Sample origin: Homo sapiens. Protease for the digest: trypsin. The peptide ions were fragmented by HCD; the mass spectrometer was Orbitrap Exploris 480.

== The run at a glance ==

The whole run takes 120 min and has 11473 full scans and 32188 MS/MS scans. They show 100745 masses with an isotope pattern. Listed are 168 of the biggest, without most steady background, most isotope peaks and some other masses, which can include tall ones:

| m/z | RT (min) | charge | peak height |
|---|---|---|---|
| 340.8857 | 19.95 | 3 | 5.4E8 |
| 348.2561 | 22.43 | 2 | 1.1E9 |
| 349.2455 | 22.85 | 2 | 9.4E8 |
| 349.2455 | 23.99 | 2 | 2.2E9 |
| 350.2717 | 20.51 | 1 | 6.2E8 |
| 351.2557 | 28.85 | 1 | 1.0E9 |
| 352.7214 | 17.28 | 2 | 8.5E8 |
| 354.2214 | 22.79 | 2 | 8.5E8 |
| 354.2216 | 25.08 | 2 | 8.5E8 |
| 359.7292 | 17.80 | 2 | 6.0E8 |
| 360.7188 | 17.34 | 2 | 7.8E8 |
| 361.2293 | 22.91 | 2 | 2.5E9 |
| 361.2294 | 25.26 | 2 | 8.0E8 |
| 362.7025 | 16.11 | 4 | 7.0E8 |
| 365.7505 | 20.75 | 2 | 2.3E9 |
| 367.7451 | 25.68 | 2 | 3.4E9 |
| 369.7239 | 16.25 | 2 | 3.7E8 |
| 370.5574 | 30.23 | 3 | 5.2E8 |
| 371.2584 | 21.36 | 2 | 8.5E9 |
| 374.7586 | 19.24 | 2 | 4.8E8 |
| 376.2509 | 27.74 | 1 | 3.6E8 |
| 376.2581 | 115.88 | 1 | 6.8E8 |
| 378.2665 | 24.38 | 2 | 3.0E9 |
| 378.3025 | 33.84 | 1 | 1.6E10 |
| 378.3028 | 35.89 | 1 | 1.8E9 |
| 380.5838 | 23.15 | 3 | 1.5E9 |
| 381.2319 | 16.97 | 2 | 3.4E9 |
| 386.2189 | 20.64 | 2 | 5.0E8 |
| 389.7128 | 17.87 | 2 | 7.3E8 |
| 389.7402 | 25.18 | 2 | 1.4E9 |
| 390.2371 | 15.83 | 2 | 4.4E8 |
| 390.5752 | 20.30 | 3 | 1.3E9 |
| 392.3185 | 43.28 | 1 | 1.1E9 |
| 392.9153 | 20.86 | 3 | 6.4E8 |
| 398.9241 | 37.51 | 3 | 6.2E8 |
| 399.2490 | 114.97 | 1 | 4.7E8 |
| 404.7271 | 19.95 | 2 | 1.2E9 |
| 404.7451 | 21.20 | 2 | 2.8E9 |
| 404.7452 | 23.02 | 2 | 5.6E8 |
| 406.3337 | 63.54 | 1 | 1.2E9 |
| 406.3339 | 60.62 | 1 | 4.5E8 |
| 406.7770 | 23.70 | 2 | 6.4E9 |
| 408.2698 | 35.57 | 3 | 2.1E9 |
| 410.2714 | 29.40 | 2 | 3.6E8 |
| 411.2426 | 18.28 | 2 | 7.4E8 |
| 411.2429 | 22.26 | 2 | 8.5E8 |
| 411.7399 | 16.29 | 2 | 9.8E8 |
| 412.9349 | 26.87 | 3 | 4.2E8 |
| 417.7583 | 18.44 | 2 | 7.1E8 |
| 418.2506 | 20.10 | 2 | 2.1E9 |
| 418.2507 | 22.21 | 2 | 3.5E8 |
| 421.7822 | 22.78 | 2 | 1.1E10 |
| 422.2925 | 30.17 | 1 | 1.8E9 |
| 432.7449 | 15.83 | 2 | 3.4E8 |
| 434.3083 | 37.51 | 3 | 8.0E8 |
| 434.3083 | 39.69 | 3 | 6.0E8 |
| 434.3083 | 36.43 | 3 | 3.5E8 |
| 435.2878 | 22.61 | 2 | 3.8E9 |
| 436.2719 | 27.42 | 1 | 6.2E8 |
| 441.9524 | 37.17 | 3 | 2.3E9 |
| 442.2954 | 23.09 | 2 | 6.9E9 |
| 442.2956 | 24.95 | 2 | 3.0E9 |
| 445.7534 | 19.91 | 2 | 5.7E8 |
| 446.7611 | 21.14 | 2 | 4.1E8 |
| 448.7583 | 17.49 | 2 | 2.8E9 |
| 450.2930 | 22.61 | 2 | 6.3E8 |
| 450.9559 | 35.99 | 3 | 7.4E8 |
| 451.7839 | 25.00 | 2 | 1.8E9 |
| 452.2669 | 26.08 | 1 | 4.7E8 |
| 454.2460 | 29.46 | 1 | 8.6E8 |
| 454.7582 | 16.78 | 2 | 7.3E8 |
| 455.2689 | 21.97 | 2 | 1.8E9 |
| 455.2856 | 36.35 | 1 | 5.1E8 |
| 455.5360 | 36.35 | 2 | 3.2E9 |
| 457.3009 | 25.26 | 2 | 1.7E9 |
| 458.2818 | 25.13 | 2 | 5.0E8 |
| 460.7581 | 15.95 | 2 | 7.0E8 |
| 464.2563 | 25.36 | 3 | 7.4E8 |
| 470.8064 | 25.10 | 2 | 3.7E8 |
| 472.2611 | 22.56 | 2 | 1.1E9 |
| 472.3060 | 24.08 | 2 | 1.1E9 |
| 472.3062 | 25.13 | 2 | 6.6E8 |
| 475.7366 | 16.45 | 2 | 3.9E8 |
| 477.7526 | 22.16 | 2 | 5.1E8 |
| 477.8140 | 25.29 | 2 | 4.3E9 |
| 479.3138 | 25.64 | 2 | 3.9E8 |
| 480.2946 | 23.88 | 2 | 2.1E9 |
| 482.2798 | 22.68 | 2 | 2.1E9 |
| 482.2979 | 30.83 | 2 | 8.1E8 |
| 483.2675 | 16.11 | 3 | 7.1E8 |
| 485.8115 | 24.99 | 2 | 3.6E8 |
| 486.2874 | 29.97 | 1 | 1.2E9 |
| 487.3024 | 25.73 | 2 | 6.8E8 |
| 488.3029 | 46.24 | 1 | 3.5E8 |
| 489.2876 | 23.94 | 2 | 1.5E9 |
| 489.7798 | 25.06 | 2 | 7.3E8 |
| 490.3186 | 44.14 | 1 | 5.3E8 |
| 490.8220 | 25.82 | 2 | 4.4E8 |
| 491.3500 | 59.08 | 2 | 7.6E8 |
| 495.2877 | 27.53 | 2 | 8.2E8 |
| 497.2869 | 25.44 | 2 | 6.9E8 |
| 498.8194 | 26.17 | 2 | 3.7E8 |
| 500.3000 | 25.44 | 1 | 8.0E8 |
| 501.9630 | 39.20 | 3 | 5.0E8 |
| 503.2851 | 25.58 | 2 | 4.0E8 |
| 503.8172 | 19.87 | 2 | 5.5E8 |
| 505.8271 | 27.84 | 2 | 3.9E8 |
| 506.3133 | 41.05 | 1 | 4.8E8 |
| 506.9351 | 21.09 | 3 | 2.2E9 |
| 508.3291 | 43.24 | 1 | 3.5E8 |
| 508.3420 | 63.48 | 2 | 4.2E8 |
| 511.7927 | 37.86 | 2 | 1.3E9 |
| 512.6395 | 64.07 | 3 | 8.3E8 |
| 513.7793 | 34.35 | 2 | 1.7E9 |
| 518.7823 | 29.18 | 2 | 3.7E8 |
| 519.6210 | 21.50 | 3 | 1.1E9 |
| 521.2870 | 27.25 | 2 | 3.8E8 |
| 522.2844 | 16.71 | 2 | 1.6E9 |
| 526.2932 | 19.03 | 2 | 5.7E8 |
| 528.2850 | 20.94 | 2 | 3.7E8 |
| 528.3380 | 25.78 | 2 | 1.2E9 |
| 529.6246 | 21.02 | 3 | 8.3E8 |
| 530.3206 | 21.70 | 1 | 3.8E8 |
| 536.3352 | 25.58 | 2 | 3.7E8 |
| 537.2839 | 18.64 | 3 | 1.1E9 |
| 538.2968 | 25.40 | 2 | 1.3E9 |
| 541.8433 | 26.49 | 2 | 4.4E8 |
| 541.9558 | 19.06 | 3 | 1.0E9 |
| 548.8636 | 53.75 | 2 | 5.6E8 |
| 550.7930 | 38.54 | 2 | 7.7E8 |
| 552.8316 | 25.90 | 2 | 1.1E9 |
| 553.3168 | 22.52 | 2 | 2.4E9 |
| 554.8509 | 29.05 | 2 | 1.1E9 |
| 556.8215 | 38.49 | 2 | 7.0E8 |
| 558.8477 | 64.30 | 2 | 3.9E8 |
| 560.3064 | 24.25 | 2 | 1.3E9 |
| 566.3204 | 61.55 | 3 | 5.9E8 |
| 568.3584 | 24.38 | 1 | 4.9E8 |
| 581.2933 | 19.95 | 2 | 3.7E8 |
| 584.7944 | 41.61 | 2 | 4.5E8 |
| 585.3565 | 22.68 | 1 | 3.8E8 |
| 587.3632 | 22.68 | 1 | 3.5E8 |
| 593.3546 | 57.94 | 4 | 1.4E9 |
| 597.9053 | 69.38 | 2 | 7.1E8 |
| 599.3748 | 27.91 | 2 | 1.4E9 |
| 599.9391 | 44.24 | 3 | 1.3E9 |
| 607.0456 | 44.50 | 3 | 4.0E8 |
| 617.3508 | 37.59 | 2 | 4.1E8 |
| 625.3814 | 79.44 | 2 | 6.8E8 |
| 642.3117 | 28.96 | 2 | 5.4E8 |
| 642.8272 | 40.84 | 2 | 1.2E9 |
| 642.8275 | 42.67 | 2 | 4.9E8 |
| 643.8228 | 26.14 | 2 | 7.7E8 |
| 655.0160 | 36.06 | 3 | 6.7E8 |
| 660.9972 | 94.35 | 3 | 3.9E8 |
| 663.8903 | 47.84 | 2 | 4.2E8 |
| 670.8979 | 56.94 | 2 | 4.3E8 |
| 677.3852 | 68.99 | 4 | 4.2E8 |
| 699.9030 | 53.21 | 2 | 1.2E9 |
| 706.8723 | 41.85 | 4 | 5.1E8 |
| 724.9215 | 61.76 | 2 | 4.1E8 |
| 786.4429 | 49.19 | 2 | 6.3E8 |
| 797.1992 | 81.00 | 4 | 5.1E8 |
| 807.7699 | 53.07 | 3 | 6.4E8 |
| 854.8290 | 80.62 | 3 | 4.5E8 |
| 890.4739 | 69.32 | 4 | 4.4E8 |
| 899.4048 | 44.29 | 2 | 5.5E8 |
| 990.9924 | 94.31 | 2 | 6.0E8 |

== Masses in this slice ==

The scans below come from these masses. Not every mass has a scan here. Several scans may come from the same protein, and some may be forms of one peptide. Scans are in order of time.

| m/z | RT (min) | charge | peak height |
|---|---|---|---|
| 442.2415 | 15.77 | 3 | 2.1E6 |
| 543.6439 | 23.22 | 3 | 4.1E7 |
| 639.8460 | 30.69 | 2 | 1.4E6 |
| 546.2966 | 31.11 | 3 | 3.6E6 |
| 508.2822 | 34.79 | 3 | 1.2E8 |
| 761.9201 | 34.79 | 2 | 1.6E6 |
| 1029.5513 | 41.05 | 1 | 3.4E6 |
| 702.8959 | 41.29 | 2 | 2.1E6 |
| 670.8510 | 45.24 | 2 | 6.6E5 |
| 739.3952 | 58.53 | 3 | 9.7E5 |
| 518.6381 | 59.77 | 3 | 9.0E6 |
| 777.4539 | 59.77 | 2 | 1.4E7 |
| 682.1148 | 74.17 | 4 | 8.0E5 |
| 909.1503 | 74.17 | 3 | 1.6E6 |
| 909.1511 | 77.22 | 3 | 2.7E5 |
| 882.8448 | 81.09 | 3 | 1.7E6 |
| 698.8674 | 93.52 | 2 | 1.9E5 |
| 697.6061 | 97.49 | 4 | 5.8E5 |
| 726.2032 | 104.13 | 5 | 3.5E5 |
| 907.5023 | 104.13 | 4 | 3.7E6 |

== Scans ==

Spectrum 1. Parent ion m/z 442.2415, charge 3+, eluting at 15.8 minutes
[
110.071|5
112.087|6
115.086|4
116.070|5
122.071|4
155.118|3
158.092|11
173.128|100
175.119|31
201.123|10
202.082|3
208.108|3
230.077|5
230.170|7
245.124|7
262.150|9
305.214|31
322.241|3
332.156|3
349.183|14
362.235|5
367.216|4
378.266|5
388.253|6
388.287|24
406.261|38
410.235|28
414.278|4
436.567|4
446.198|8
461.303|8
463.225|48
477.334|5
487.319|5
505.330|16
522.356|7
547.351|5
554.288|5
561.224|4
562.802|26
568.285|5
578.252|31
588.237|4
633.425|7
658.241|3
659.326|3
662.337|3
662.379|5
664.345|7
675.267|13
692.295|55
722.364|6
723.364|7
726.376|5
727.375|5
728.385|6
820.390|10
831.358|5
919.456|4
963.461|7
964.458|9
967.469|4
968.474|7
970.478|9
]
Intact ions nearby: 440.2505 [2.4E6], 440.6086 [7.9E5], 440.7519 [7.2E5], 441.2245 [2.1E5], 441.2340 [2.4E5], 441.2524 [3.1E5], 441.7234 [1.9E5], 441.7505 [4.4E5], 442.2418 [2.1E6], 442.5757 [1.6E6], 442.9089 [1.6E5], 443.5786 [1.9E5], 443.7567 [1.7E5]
Peptide: TVK(tmtpro)NDNSSR [near certain]
Marked peaks:
173.13	a(2)
692.30	y(6)
463.23	y(4)
305.21	whole tag
578.25	y(5)
175.12	y(1)
562.80	y(7)++
349.18	y(3)
675.27	y(6)-NH3
158.09	y(1)-NH3
201.12	b(2)
262.15	y(2)
446.20	y(4)-NH3
633.43	b(3)
245.12	y(2)-NH3
112.09	R-NH3 immonium
230.08	internal ND
662.38	internal K(tmtpro)ND
547.35	internal K(tmtpro)N
554.29	y(7)-NH3++
436.57	precursor-NH3+++
561.22	y(5)-NH3
332.16	y(3)-NH3
202.08	internal NS

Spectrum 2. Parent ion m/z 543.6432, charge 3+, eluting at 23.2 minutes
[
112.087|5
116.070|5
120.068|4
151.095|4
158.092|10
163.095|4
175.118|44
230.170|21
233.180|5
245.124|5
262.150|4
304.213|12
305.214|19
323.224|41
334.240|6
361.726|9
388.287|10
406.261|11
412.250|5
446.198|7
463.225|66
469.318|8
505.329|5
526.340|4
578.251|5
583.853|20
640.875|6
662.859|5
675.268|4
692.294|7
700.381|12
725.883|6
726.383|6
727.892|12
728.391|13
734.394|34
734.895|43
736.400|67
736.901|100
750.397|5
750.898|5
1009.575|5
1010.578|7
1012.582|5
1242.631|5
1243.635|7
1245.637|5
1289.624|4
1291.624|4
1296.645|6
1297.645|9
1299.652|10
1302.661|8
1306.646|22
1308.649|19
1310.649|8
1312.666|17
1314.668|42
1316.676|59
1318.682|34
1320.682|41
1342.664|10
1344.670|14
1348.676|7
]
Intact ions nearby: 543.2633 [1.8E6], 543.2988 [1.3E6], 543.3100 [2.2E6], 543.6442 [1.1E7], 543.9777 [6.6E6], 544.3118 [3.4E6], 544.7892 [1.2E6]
Compared with scan 1, the neutral mass is about 304.21 Da heavier. Shared peaks include scan 1's y(1), y(2), y(4), y(5) and y(6). Moved by the same mass: scan 1's b(2) to 505.33.
Peptide: (tmtpro)-TVK(tmtpro)NDNSSR [near certain]
Marked peaks:
463.23	y(4)
175.12	y(1)
583.85	b(5)++
305.21	whole tag
406.26	b(1)
158.09	y(1)-NH3
469.32	b(3)++
692.29	y(6)
446.20	y(4)-NH3
640.88	b(6)++
578.25	y(5)
245.12	y(2)-NH3
505.33	b(2)
112.09	R-NH3 immonium
526.34	b(4)++
675.27	y(6)-NH3
262.15	y(2)

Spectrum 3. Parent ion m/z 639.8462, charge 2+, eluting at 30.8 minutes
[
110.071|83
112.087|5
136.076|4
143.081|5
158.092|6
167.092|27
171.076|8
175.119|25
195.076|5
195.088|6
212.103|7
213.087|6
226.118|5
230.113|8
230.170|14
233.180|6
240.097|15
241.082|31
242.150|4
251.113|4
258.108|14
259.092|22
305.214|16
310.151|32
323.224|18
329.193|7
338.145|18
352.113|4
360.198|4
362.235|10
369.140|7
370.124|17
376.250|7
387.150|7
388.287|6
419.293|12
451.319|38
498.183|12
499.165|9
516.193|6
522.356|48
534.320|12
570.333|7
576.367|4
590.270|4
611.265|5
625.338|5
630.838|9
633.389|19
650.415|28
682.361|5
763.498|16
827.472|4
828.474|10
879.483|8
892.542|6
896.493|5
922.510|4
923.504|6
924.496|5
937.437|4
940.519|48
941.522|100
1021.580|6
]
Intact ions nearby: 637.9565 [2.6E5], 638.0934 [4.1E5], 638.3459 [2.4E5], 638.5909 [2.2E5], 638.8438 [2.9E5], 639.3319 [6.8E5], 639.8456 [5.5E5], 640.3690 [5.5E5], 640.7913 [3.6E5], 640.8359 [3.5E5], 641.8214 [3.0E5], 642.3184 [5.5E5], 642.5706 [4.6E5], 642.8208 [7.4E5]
Peptide: QEEELQAK(tmtpro) [near certain]
Marked peaks:
522.36	y(2)
451.32	y(1)
241.08	b(2)-NH3
650.42	y(3)
633.39	y(3)-NH3
370.12	b(3)-NH3
305.21	whole tag
763.50	y(4)
240.10	b(2)-H2O
258.11	b(2)
498.18	b(4)-H2O
499.17	b(4)-NH3
630.84	precursor-H2O++
230.11	a(2)
369.14	b(3)-H2O
387.15	b(3)
892.54	y(5)
1021.58	y(6)
516.19	b(4)
611.27	b(5)-H2O

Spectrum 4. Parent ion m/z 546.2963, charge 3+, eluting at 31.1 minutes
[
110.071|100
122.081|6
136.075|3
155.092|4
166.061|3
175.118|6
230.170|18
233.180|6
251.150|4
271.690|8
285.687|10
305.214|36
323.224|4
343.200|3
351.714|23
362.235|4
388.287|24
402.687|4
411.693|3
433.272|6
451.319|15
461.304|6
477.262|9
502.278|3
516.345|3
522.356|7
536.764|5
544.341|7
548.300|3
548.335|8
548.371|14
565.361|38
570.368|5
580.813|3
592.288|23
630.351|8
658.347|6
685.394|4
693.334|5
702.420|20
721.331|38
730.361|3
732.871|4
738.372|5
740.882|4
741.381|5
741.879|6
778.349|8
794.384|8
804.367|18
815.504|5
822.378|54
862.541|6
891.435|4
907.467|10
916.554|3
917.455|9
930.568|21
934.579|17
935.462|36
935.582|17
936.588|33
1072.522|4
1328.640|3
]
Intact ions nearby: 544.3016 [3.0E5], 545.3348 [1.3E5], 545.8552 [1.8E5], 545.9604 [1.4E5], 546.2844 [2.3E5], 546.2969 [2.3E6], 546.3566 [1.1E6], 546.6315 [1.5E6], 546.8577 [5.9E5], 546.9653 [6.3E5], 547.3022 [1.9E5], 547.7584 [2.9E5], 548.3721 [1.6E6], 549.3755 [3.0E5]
Peptide: (tmtpro)-GDDETLHK(tmtpro)N [near certain]
Marked peaks:
110.07	H immonium
822.38	b(5)
565.36	y(2)
721.33	b(4)
305.21	whole tag
935.46	b(6)
351.71	y(3)++
592.29	b(3)
702.42	y(3)
804.37	b(5)-H2O
907.47	a(6)
477.26	b(2)
917.46	b(6)-H2O
548.34	y(2)-NH3
794.38	a(5)
815.50	y(4)
570.37	internal HK(tmtpro)
693.33	a(4)
536.76	b(7)++
685.39	y(3)-NH3
251.15	internal LH
1072.52	b(7)
362.24	b(1)
580.81	y(7)++
343.20	y(3)-NH3++
916.55	y(5)

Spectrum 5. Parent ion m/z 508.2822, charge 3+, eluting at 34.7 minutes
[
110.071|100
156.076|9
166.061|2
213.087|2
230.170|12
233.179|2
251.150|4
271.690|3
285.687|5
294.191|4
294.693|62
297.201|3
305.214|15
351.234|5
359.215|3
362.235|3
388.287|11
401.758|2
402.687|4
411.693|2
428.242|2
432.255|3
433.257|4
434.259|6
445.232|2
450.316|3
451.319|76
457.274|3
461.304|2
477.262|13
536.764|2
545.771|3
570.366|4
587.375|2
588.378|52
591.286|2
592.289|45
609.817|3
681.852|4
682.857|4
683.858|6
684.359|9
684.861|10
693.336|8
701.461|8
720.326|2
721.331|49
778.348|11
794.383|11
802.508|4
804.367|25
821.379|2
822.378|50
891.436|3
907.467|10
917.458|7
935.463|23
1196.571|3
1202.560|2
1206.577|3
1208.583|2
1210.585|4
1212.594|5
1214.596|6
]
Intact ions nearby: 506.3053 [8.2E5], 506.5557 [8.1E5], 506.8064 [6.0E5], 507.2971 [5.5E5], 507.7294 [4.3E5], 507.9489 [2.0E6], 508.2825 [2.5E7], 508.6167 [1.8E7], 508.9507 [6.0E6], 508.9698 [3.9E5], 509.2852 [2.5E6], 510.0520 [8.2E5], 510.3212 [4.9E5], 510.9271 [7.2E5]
Compared with scan 4, the neutral mass is about 114.04 Da lighter. Recurring here: scan 4's b(1), b(2), b(3), b(4), b(5), b(6) and b(7)++. Moved by the same mass, divided by the ion's charge: scan 4's y(2) to 451.32 (y(1) here), y(3) to 588.38 (y(2) here), y(3)++ to 294.69 (y(2)++ here), y(4) to 701.46 (y(3) here), y(5) to 802.51 (y(4) here).
Peptide: (tmtpro)-GDDETLHK(tmtpro) [near certain]
Marked peaks:
110.07	H immonium
451.32	y(1)
294.69	y(2)++
588.38	y(2)
822.38	b(5)
721.33	b(4)
592.29	b(3)
804.37	b(5)-H2O
935.46	b(6)
305.21	whole tag
477.26	b(2)
794.38	a(5)
907.47	a(6)
701.46	y(3)
693.34	a(4)
917.46	b(6)-H2O
351.23	y(3)++
802.51	y(4)
251.15	internal LH
570.37	y(2)-H2O
362.24	b(1)
457.27	y(5)-H2O++
401.76	y(4)++
536.76	b(7)++

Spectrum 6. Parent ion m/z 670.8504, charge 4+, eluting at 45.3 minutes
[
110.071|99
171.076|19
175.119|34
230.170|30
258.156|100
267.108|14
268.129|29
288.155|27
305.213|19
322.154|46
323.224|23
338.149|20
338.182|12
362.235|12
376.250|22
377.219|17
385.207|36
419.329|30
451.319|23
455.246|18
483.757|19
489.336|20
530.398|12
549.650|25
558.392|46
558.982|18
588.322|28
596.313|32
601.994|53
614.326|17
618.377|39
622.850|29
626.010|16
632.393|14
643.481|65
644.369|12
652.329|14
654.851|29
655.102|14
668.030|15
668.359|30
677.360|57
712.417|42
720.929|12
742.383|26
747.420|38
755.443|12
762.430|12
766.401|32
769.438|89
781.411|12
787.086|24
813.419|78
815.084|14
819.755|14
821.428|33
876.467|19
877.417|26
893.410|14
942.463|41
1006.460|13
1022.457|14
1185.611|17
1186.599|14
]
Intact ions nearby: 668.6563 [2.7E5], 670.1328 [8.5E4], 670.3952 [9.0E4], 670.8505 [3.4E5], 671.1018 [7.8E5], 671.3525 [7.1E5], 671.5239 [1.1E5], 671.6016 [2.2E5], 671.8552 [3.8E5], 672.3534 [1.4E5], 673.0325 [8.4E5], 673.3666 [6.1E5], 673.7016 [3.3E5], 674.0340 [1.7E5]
Peptide: (tmtpro)-ALEEE(me)TK(tmtpro)NHEAQIQDM(ox)R [likely]
Marked peaks:
258.16	y(2)-CH4SO
110.07	H immonium
769.44	b(8)++
813.42	y(7)-CH4SO
601.99	b(10)+++
322.15	y(2)
712.42	b(7)++
942.46	y(8)-CH4SO
618.38	b(3)
747.42	b(4)
175.12	y(1)
668.36	b(12)+++
654.85	precursor-CH4SO++++
742.38	y(6)-CH4SO
877.42	y(7)
787.09	b(15)+++
376.25	b(1)
489.34	b(2)
305.21	whole tag
558.98	b(9)+++
614.33	y(5)-CH4SO
655.10	precursor-CH4SO++++ 13C
1006.46	y(8)

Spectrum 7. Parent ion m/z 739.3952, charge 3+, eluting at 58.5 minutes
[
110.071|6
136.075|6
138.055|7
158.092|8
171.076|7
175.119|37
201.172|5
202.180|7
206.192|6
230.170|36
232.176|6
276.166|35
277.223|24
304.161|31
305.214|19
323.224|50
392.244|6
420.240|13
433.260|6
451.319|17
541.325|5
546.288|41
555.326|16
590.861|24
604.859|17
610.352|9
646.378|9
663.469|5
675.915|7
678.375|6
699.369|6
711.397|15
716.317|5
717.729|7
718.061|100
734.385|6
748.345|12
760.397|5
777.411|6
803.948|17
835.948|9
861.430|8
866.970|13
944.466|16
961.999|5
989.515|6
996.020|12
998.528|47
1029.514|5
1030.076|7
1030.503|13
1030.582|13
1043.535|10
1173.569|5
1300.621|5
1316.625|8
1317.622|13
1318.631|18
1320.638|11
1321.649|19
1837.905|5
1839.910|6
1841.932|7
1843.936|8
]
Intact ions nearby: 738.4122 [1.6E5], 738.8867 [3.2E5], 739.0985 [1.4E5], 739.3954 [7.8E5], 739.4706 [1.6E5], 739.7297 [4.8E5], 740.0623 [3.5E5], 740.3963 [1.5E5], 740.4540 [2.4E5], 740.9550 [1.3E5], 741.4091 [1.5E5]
Peptide: (tmtpro)-N(deam)K(tmtpro)QEVM(ox)ISDLEER [near certain]
Marked peaks:
718.06	precursor-CH4SO+++
546.29	y(4)
175.12	y(1)
304.16	y(2)
305.21	whole tag
604.86	b(5)++
555.33	b(4)++
944.47	y(8)-CH4SO
420.24	b(1)
748.35	y(6)
1043.54	y(9)-CH4SO
835.95	b(9)++
158.09	y(1)-NH3
861.43	y(7)
392.24	a(1)
678.38	b(6)++

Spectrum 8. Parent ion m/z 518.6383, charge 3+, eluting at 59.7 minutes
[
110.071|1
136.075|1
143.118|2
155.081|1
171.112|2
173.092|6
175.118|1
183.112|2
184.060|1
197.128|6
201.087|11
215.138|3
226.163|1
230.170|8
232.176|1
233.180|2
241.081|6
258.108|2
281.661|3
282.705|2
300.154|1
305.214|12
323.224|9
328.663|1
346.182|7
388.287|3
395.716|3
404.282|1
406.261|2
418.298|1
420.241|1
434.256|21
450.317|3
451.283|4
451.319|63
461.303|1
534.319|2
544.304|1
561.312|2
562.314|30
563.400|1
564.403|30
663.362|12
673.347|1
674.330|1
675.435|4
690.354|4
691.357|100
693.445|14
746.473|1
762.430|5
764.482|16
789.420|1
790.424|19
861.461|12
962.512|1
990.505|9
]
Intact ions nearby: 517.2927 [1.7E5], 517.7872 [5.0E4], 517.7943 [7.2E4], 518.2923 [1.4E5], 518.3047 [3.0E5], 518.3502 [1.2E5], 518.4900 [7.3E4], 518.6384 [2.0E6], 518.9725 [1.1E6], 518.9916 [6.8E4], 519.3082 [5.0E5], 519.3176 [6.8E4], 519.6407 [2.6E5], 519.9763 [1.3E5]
Peptide: (tmtpro)-EQEVAELK(tmtpro) [near certain]
Marked peaks:
691.36	b(3)
451.32	y(1)
564.40	y(2)
562.31	b(2)
434.26	b(1)
790.42	b(4)
764.48	y(4)
693.45	y(3)
305.21	whole tag
663.36	a(3)
861.46	b(5)
201.09	internal AE
990.51	b(6)
173.09	internal AE-CO
762.43	a(4)
675.44	y(3)-H2O
171.11	internal VA
534.32	a(2)
143.12	internal VA-CO
282.71	y(2)++
406.26	a(1)
258.11	internal QE
674.33	b(3)-NH3
226.16	y(1)++
962.51	a(6)
746.47	y(4)-H2O
673.35	b(3)-H2O
544.30	b(2)-H2O
300.15	internal EVA

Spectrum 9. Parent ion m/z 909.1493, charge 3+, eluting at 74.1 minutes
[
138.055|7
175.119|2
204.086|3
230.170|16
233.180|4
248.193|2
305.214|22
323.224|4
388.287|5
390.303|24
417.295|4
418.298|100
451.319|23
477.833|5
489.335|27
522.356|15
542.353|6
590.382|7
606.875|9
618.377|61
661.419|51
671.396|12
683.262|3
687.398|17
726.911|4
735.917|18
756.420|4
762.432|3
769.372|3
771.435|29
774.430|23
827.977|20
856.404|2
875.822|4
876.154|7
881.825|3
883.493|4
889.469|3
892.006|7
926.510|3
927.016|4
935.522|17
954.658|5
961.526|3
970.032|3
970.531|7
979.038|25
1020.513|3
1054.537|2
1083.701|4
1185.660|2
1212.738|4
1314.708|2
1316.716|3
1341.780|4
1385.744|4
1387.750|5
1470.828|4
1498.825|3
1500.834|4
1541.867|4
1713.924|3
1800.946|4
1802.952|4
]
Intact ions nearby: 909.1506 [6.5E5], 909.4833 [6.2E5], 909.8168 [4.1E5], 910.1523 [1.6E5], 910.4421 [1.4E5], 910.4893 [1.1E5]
Peptide: (tmtpro)-IAEC(triox)SSQLAEEEEK(tmtpro)AK(tmtpro) [very likely]
Marked peaks:
418.30	b(1)
618.38	b(3)
771.44	y(8)++
489.34	b(2)
979.04	y(12)++
390.30	a(1)
451.32	y(1)
305.21	whole tag
827.98	y(9)++
735.92	y(7)++
935.52	y(11)++
522.36	y(2)
671.40	y(6)++
606.88	y(5)++
970.53	y(12)-NH3++
892.01	y(10)++
590.38	a(3)
542.35	y(4)++
954.66	y(3)
477.83	y(3)++
726.91	y(7)-H2O++
1470.83	y(7)
883.49	y(10)-NH3++
1541.87	y(8)
1341.78	y(6)
1212.74	y(5)
927.02	y(11)-NH3++
1083.70	y(4)
769.37	b(4)
970.03	y(12)-H2O++
762.43	y(8)-H2O++
926.51	y(11)-H2O++
856.40	b(5)
1054.54	y(13)++

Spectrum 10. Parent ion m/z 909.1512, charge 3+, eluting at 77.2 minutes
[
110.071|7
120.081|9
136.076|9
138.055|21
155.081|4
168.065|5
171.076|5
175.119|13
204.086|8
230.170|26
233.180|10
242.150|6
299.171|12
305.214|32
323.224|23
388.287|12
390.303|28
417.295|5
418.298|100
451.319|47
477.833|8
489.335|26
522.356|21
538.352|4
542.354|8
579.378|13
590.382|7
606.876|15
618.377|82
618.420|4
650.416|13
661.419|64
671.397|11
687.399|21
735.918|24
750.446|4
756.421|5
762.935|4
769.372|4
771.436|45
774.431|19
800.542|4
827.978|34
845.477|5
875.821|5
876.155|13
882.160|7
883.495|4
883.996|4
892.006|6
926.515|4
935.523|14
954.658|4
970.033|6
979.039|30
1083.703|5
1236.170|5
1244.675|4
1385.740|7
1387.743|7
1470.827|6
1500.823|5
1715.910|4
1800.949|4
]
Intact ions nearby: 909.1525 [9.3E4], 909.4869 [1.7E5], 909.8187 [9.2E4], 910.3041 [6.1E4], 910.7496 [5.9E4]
Same precursor as scan 9, but 3 min later. The peaks in common include scan 9's y(6)++, y(7), y(7)++, y(8)++, y(9)++, y(10)++, y(11)++ and y(12)++.
Peptide: (tmtpro)-IAEC(triox)SSQLAEEEEK(tmtpro)AK(tmtpro) [very likely]
Marked peaks:
418.30	b(1)
618.38	b(3)
451.32	y(1)
771.44	y(8)++
827.98	y(9)++
305.21	whole tag
979.04	y(12)++
390.30	a(1)
489.34	b(2)
735.92	y(7)++
522.36	y(2)
606.88	y(5)++
935.52	y(11)++
671.40	y(6)++
477.83	y(3)++
542.35	y(4)++
590.38	a(3)
892.01	y(10)++
1470.83	y(7)
242.15	internal QL
970.03	y(12)-H2O++
1083.70	y(4)
954.66	y(3)
884.00	y(10)-NH3++ 13C
926.52	y(11)-H2O++
769.37	b(4)
883.50	y(10)-NH3++

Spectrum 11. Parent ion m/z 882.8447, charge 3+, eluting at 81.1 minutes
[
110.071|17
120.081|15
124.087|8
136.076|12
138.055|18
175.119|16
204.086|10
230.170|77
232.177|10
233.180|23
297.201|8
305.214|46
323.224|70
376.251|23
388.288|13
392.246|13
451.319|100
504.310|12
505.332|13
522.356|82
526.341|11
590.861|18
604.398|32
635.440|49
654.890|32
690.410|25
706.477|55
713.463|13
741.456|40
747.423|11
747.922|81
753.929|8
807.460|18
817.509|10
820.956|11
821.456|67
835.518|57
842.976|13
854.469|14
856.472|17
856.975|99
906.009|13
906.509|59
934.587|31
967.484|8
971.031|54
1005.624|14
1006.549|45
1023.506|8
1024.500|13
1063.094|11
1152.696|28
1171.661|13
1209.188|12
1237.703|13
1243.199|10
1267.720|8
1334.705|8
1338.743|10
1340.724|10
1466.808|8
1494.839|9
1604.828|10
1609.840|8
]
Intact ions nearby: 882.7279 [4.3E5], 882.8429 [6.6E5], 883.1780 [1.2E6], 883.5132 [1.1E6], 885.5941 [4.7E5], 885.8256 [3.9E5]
Peptide: (tmtpro)-AQTK(tmtpro)E(me)QADFAVEALAK(tmtpro) [likely]
Marked peaks:
451.32	y(1)
856.98	b(10)++
522.36	y(2)
747.92	b(8)++
821.46	b(9)++
906.51	b(11)++
835.52	y(5)
706.48	y(4)
971.03	b(12)++
635.44	y(3)
305.21	whole tag
1006.55	b(13)++
654.89	b(6)++
934.59	y(6)
1152.70	y(8)
690.41	b(7)++
376.25	b(1)
590.86	b(5)++
120.08	F immonium
1005.62	y(7)
505.33	y(2)-NH3
504.31	b(2)
1063.09	b(14)++
817.51	y(5)-H2O
1494.84	b(8)
1267.72	y(9)
1466.81	y(11)

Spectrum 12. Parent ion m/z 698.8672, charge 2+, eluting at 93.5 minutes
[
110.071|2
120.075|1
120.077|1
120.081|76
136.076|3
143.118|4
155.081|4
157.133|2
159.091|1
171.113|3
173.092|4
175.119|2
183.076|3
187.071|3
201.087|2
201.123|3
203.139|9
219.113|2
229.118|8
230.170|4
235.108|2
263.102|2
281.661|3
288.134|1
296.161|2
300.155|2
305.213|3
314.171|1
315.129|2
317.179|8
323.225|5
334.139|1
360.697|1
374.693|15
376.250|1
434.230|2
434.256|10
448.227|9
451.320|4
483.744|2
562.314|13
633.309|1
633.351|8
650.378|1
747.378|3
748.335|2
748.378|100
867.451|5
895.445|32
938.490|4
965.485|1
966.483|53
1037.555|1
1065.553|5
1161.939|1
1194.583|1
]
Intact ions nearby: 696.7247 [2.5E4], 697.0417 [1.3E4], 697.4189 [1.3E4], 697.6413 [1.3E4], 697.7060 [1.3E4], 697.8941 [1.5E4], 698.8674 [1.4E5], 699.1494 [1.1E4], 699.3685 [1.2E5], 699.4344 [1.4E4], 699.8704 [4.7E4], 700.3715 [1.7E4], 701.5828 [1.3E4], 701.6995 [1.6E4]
Peptide: (tmtpro)-EQADFAVEAL [near certain]
Marked peaks:
748.38	b(4)
120.08	F immonium
966.48	b(6)
895.45	b(5)
562.31	b(2)
434.26	b(1)
203.14	y(2)
229.12	internal VE
633.35	b(3)
867.45	a(5)
1065.55	b(7)
143.12	internal AV-CO
173.09	internal EA-CO
938.49	a(6)
201.12	internal VE-CO
305.21	whole tag
183.08	internal EA-H2O
171.11	internal AV
187.07	internal AD
235.11	internal DF-CO
201.09	internal EA
300.16	internal AVE
315.13	internal QAD
219.11	internal FA
263.10	internal DF
314.17	y(3)-H2O
334.14	internal ADF
1037.56	a(7)
1194.58	b(8)

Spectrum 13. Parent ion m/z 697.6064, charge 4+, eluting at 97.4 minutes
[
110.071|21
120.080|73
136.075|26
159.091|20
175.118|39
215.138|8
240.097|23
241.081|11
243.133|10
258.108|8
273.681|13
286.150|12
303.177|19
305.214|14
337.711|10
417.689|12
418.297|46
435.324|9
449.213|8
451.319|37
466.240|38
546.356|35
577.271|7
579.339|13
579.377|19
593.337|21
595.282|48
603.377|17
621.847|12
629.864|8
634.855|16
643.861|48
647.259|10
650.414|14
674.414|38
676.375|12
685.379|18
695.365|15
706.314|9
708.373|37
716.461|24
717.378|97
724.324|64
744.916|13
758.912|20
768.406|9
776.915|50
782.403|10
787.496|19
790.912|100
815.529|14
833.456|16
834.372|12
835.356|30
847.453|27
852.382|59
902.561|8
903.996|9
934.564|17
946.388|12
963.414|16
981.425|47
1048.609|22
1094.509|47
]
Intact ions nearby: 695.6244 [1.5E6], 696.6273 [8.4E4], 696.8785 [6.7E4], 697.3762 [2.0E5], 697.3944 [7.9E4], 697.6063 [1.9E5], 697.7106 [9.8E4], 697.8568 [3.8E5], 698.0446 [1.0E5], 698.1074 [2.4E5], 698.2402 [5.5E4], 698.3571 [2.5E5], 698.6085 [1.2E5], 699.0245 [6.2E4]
Peptide: (tmtpro)-LQQLFNHTM(ox)FILEQEEYQR [near certain]
Marked peaks:
790.91	b(10)++
717.38	b(9)++
120.08	F immonium
724.32	y(5)
852.38	y(6)
643.86	b(8)++
595.28	y(4)
981.43	y(7)
1094.51	y(8)
418.30	b(1)
175.12	y(1)
466.24	y(3)
674.41	b(3)
708.37	b(9)-H2O++
546.36	b(2)
835.36	y(6)-NH3
847.45	b(11)++
136.08	Y immonium
240.10	internal EQ-H2O
1048.61	b(6)
593.34	b(7)++
110.07	H immonium
303.18	y(2)
787.50	b(4)
934.56	b(5)
634.86	b(8)-H2O++
963.41	y(7)-H2O
305.21	whole tag
286.15	y(2)-NH3
417.69	y(6)-H2O++
834.37	y(6)-H2O
782.40	b(10)-NH3++
243.13	internal LE
706.31	y(5)-H2O
904.00	b(12)++
449.21	y(3)-NH3
215.14	internal LE-CO
258.11	internal EQ
577.27	y(4)-H2O

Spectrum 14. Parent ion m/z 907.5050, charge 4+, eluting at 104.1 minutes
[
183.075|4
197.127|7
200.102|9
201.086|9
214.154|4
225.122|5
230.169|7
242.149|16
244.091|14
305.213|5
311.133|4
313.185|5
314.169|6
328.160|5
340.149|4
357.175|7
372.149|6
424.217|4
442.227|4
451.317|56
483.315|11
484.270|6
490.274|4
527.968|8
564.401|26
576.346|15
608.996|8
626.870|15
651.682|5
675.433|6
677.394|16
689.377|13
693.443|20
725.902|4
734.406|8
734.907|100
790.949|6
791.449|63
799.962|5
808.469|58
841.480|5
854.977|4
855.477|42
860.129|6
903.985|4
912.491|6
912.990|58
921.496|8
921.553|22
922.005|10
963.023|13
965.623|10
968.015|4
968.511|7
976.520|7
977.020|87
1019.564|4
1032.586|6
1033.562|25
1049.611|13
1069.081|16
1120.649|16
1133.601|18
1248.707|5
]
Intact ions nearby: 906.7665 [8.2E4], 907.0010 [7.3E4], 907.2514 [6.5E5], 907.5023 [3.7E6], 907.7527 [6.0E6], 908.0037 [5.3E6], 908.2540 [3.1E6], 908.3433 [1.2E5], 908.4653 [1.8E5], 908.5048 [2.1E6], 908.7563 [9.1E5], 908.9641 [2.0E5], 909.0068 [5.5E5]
Peptide: (tmtpro)-K(tmtpro)LDGETTDLQDQIAELQAQIDELK(tmtpro) [near certain]
Marked peaks:
734.91	b(8)++
977.02	b(12)++
791.45	b(9)++
912.99	b(11)++
808.47	y(4)
451.32	y(1)
855.48	b(10)++
564.40	y(2)
1033.56	b(13)++
921.55	y(5)
693.44	y(3)
1133.60	b(15)++
1069.08	b(14)++
677.39	b(7)++
1120.65	y(7)
242.15	internal LQ
576.35	b(5)++
626.87	b(6)++
244.09	internal QD
1049.61	y(6)
483.32	b(3)++
965.62	b(3)
200.10	internal QA
201.09	internal AE
357.18	internal DLQ
968.51	b(12)-NH3++
675.43	y(3)-H2O
314.17	internal IAE
1032.59	y(6)-NH3
372.15	internal QDQ
1248.71	y(8)
313.19	internal QIA
305.21	whole tag
328.16	internal QAQ
214.15	internal LQ-CO
968.02	b(12)-H2O++
183.08	internal AE-H2O
903.99	b(11)-H2O++
725.90	b(8)-H2O++
442.23	internal QIAE

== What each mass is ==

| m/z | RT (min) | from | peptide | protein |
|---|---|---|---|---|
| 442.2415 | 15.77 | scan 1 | TVK(tmtpro)NDNSSR | MYH10 (or a close relative) |
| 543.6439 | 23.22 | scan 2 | (tmtpro)-TVK(tmtpro)NDNSSR | MYH10 (or a close relative) |
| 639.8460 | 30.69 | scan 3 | QEEELQAK(tmtpro) | MYH10 |
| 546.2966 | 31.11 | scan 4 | (tmtpro)-GDDETLHK(tmtpro)N | MYH10 |
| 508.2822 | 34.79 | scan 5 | (tmtpro)-GDDETLHK(tmtpro) | MYH10 |
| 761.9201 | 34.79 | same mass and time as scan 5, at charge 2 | (tmtpro)-GDDETLHK(tmtpro) | MYH10 |
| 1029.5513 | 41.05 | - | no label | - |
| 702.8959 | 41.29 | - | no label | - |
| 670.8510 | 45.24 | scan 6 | (tmtpro)-ALEEE(me)TK(tmtpro)NHEAQIQDM(ox)R (uncertain) | MYH10, if the peptide is right |
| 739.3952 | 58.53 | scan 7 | (tmtpro)-N(deam)K(tmtpro)QEVM(ox)ISDLEER | MYH10 |
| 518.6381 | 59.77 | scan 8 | (tmtpro)-EQEVAELK(tmtpro) | MYH10 (or a close relative) |
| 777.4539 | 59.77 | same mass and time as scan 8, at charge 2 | (tmtpro)-EQEVAELK(tmtpro) | MYH10 (or a close relative) |
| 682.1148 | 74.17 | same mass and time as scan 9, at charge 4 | (tmtpro)-IAEC(triox)SSQLAEEEEK(tmtpro)AK(tmtpro) | MYH10 |
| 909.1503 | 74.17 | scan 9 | (tmtpro)-IAEC(triox)SSQLAEEEEK(tmtpro)AK(tmtpro) | MYH10 |
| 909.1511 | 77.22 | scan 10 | (tmtpro)-IAEC(triox)SSQLAEEEEK(tmtpro)AK(tmtpro) | MYH10 |
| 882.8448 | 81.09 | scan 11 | (tmtpro)-AQTK(tmtpro)E(me)QADFAVEALAK(tmtpro) (uncertain) | MYH10 (or a close relative), if the peptide is right |
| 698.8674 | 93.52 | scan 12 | (tmtpro)-EQADFAVEAL | MYH10 (or a close relative) |
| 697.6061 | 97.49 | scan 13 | (tmtpro)-LQQLFNHTM(ox)FILEQEEYQR | MYH10 (or a close relative) |
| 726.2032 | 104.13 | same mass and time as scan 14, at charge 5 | (tmtpro)-K(tmtpro)LDGETTDLQDQIAELQAQIDELK(tmtpro) | MYH10 |
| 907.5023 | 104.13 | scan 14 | (tmtpro)-K(tmtpro)LDGETTDLQDQIAELQAQIDELK(tmtpro) | MYH10 |

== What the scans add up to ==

- Scans 1, 2, 3, 4, 5, 7, 8, 9, 10, 12, 13 and 14: 10 peptides of Myosin-10 (MYH10, P35580). These scans cover residues 233-241, 415-424, 483-501, 850-857, 1008-1023, 1030-1042, 1059-1082, 1099-1107 and 1173-1180 of its 1976 residues. 4 of the peptides could also come from a close relative. Scans 6 and 11 may belong here too.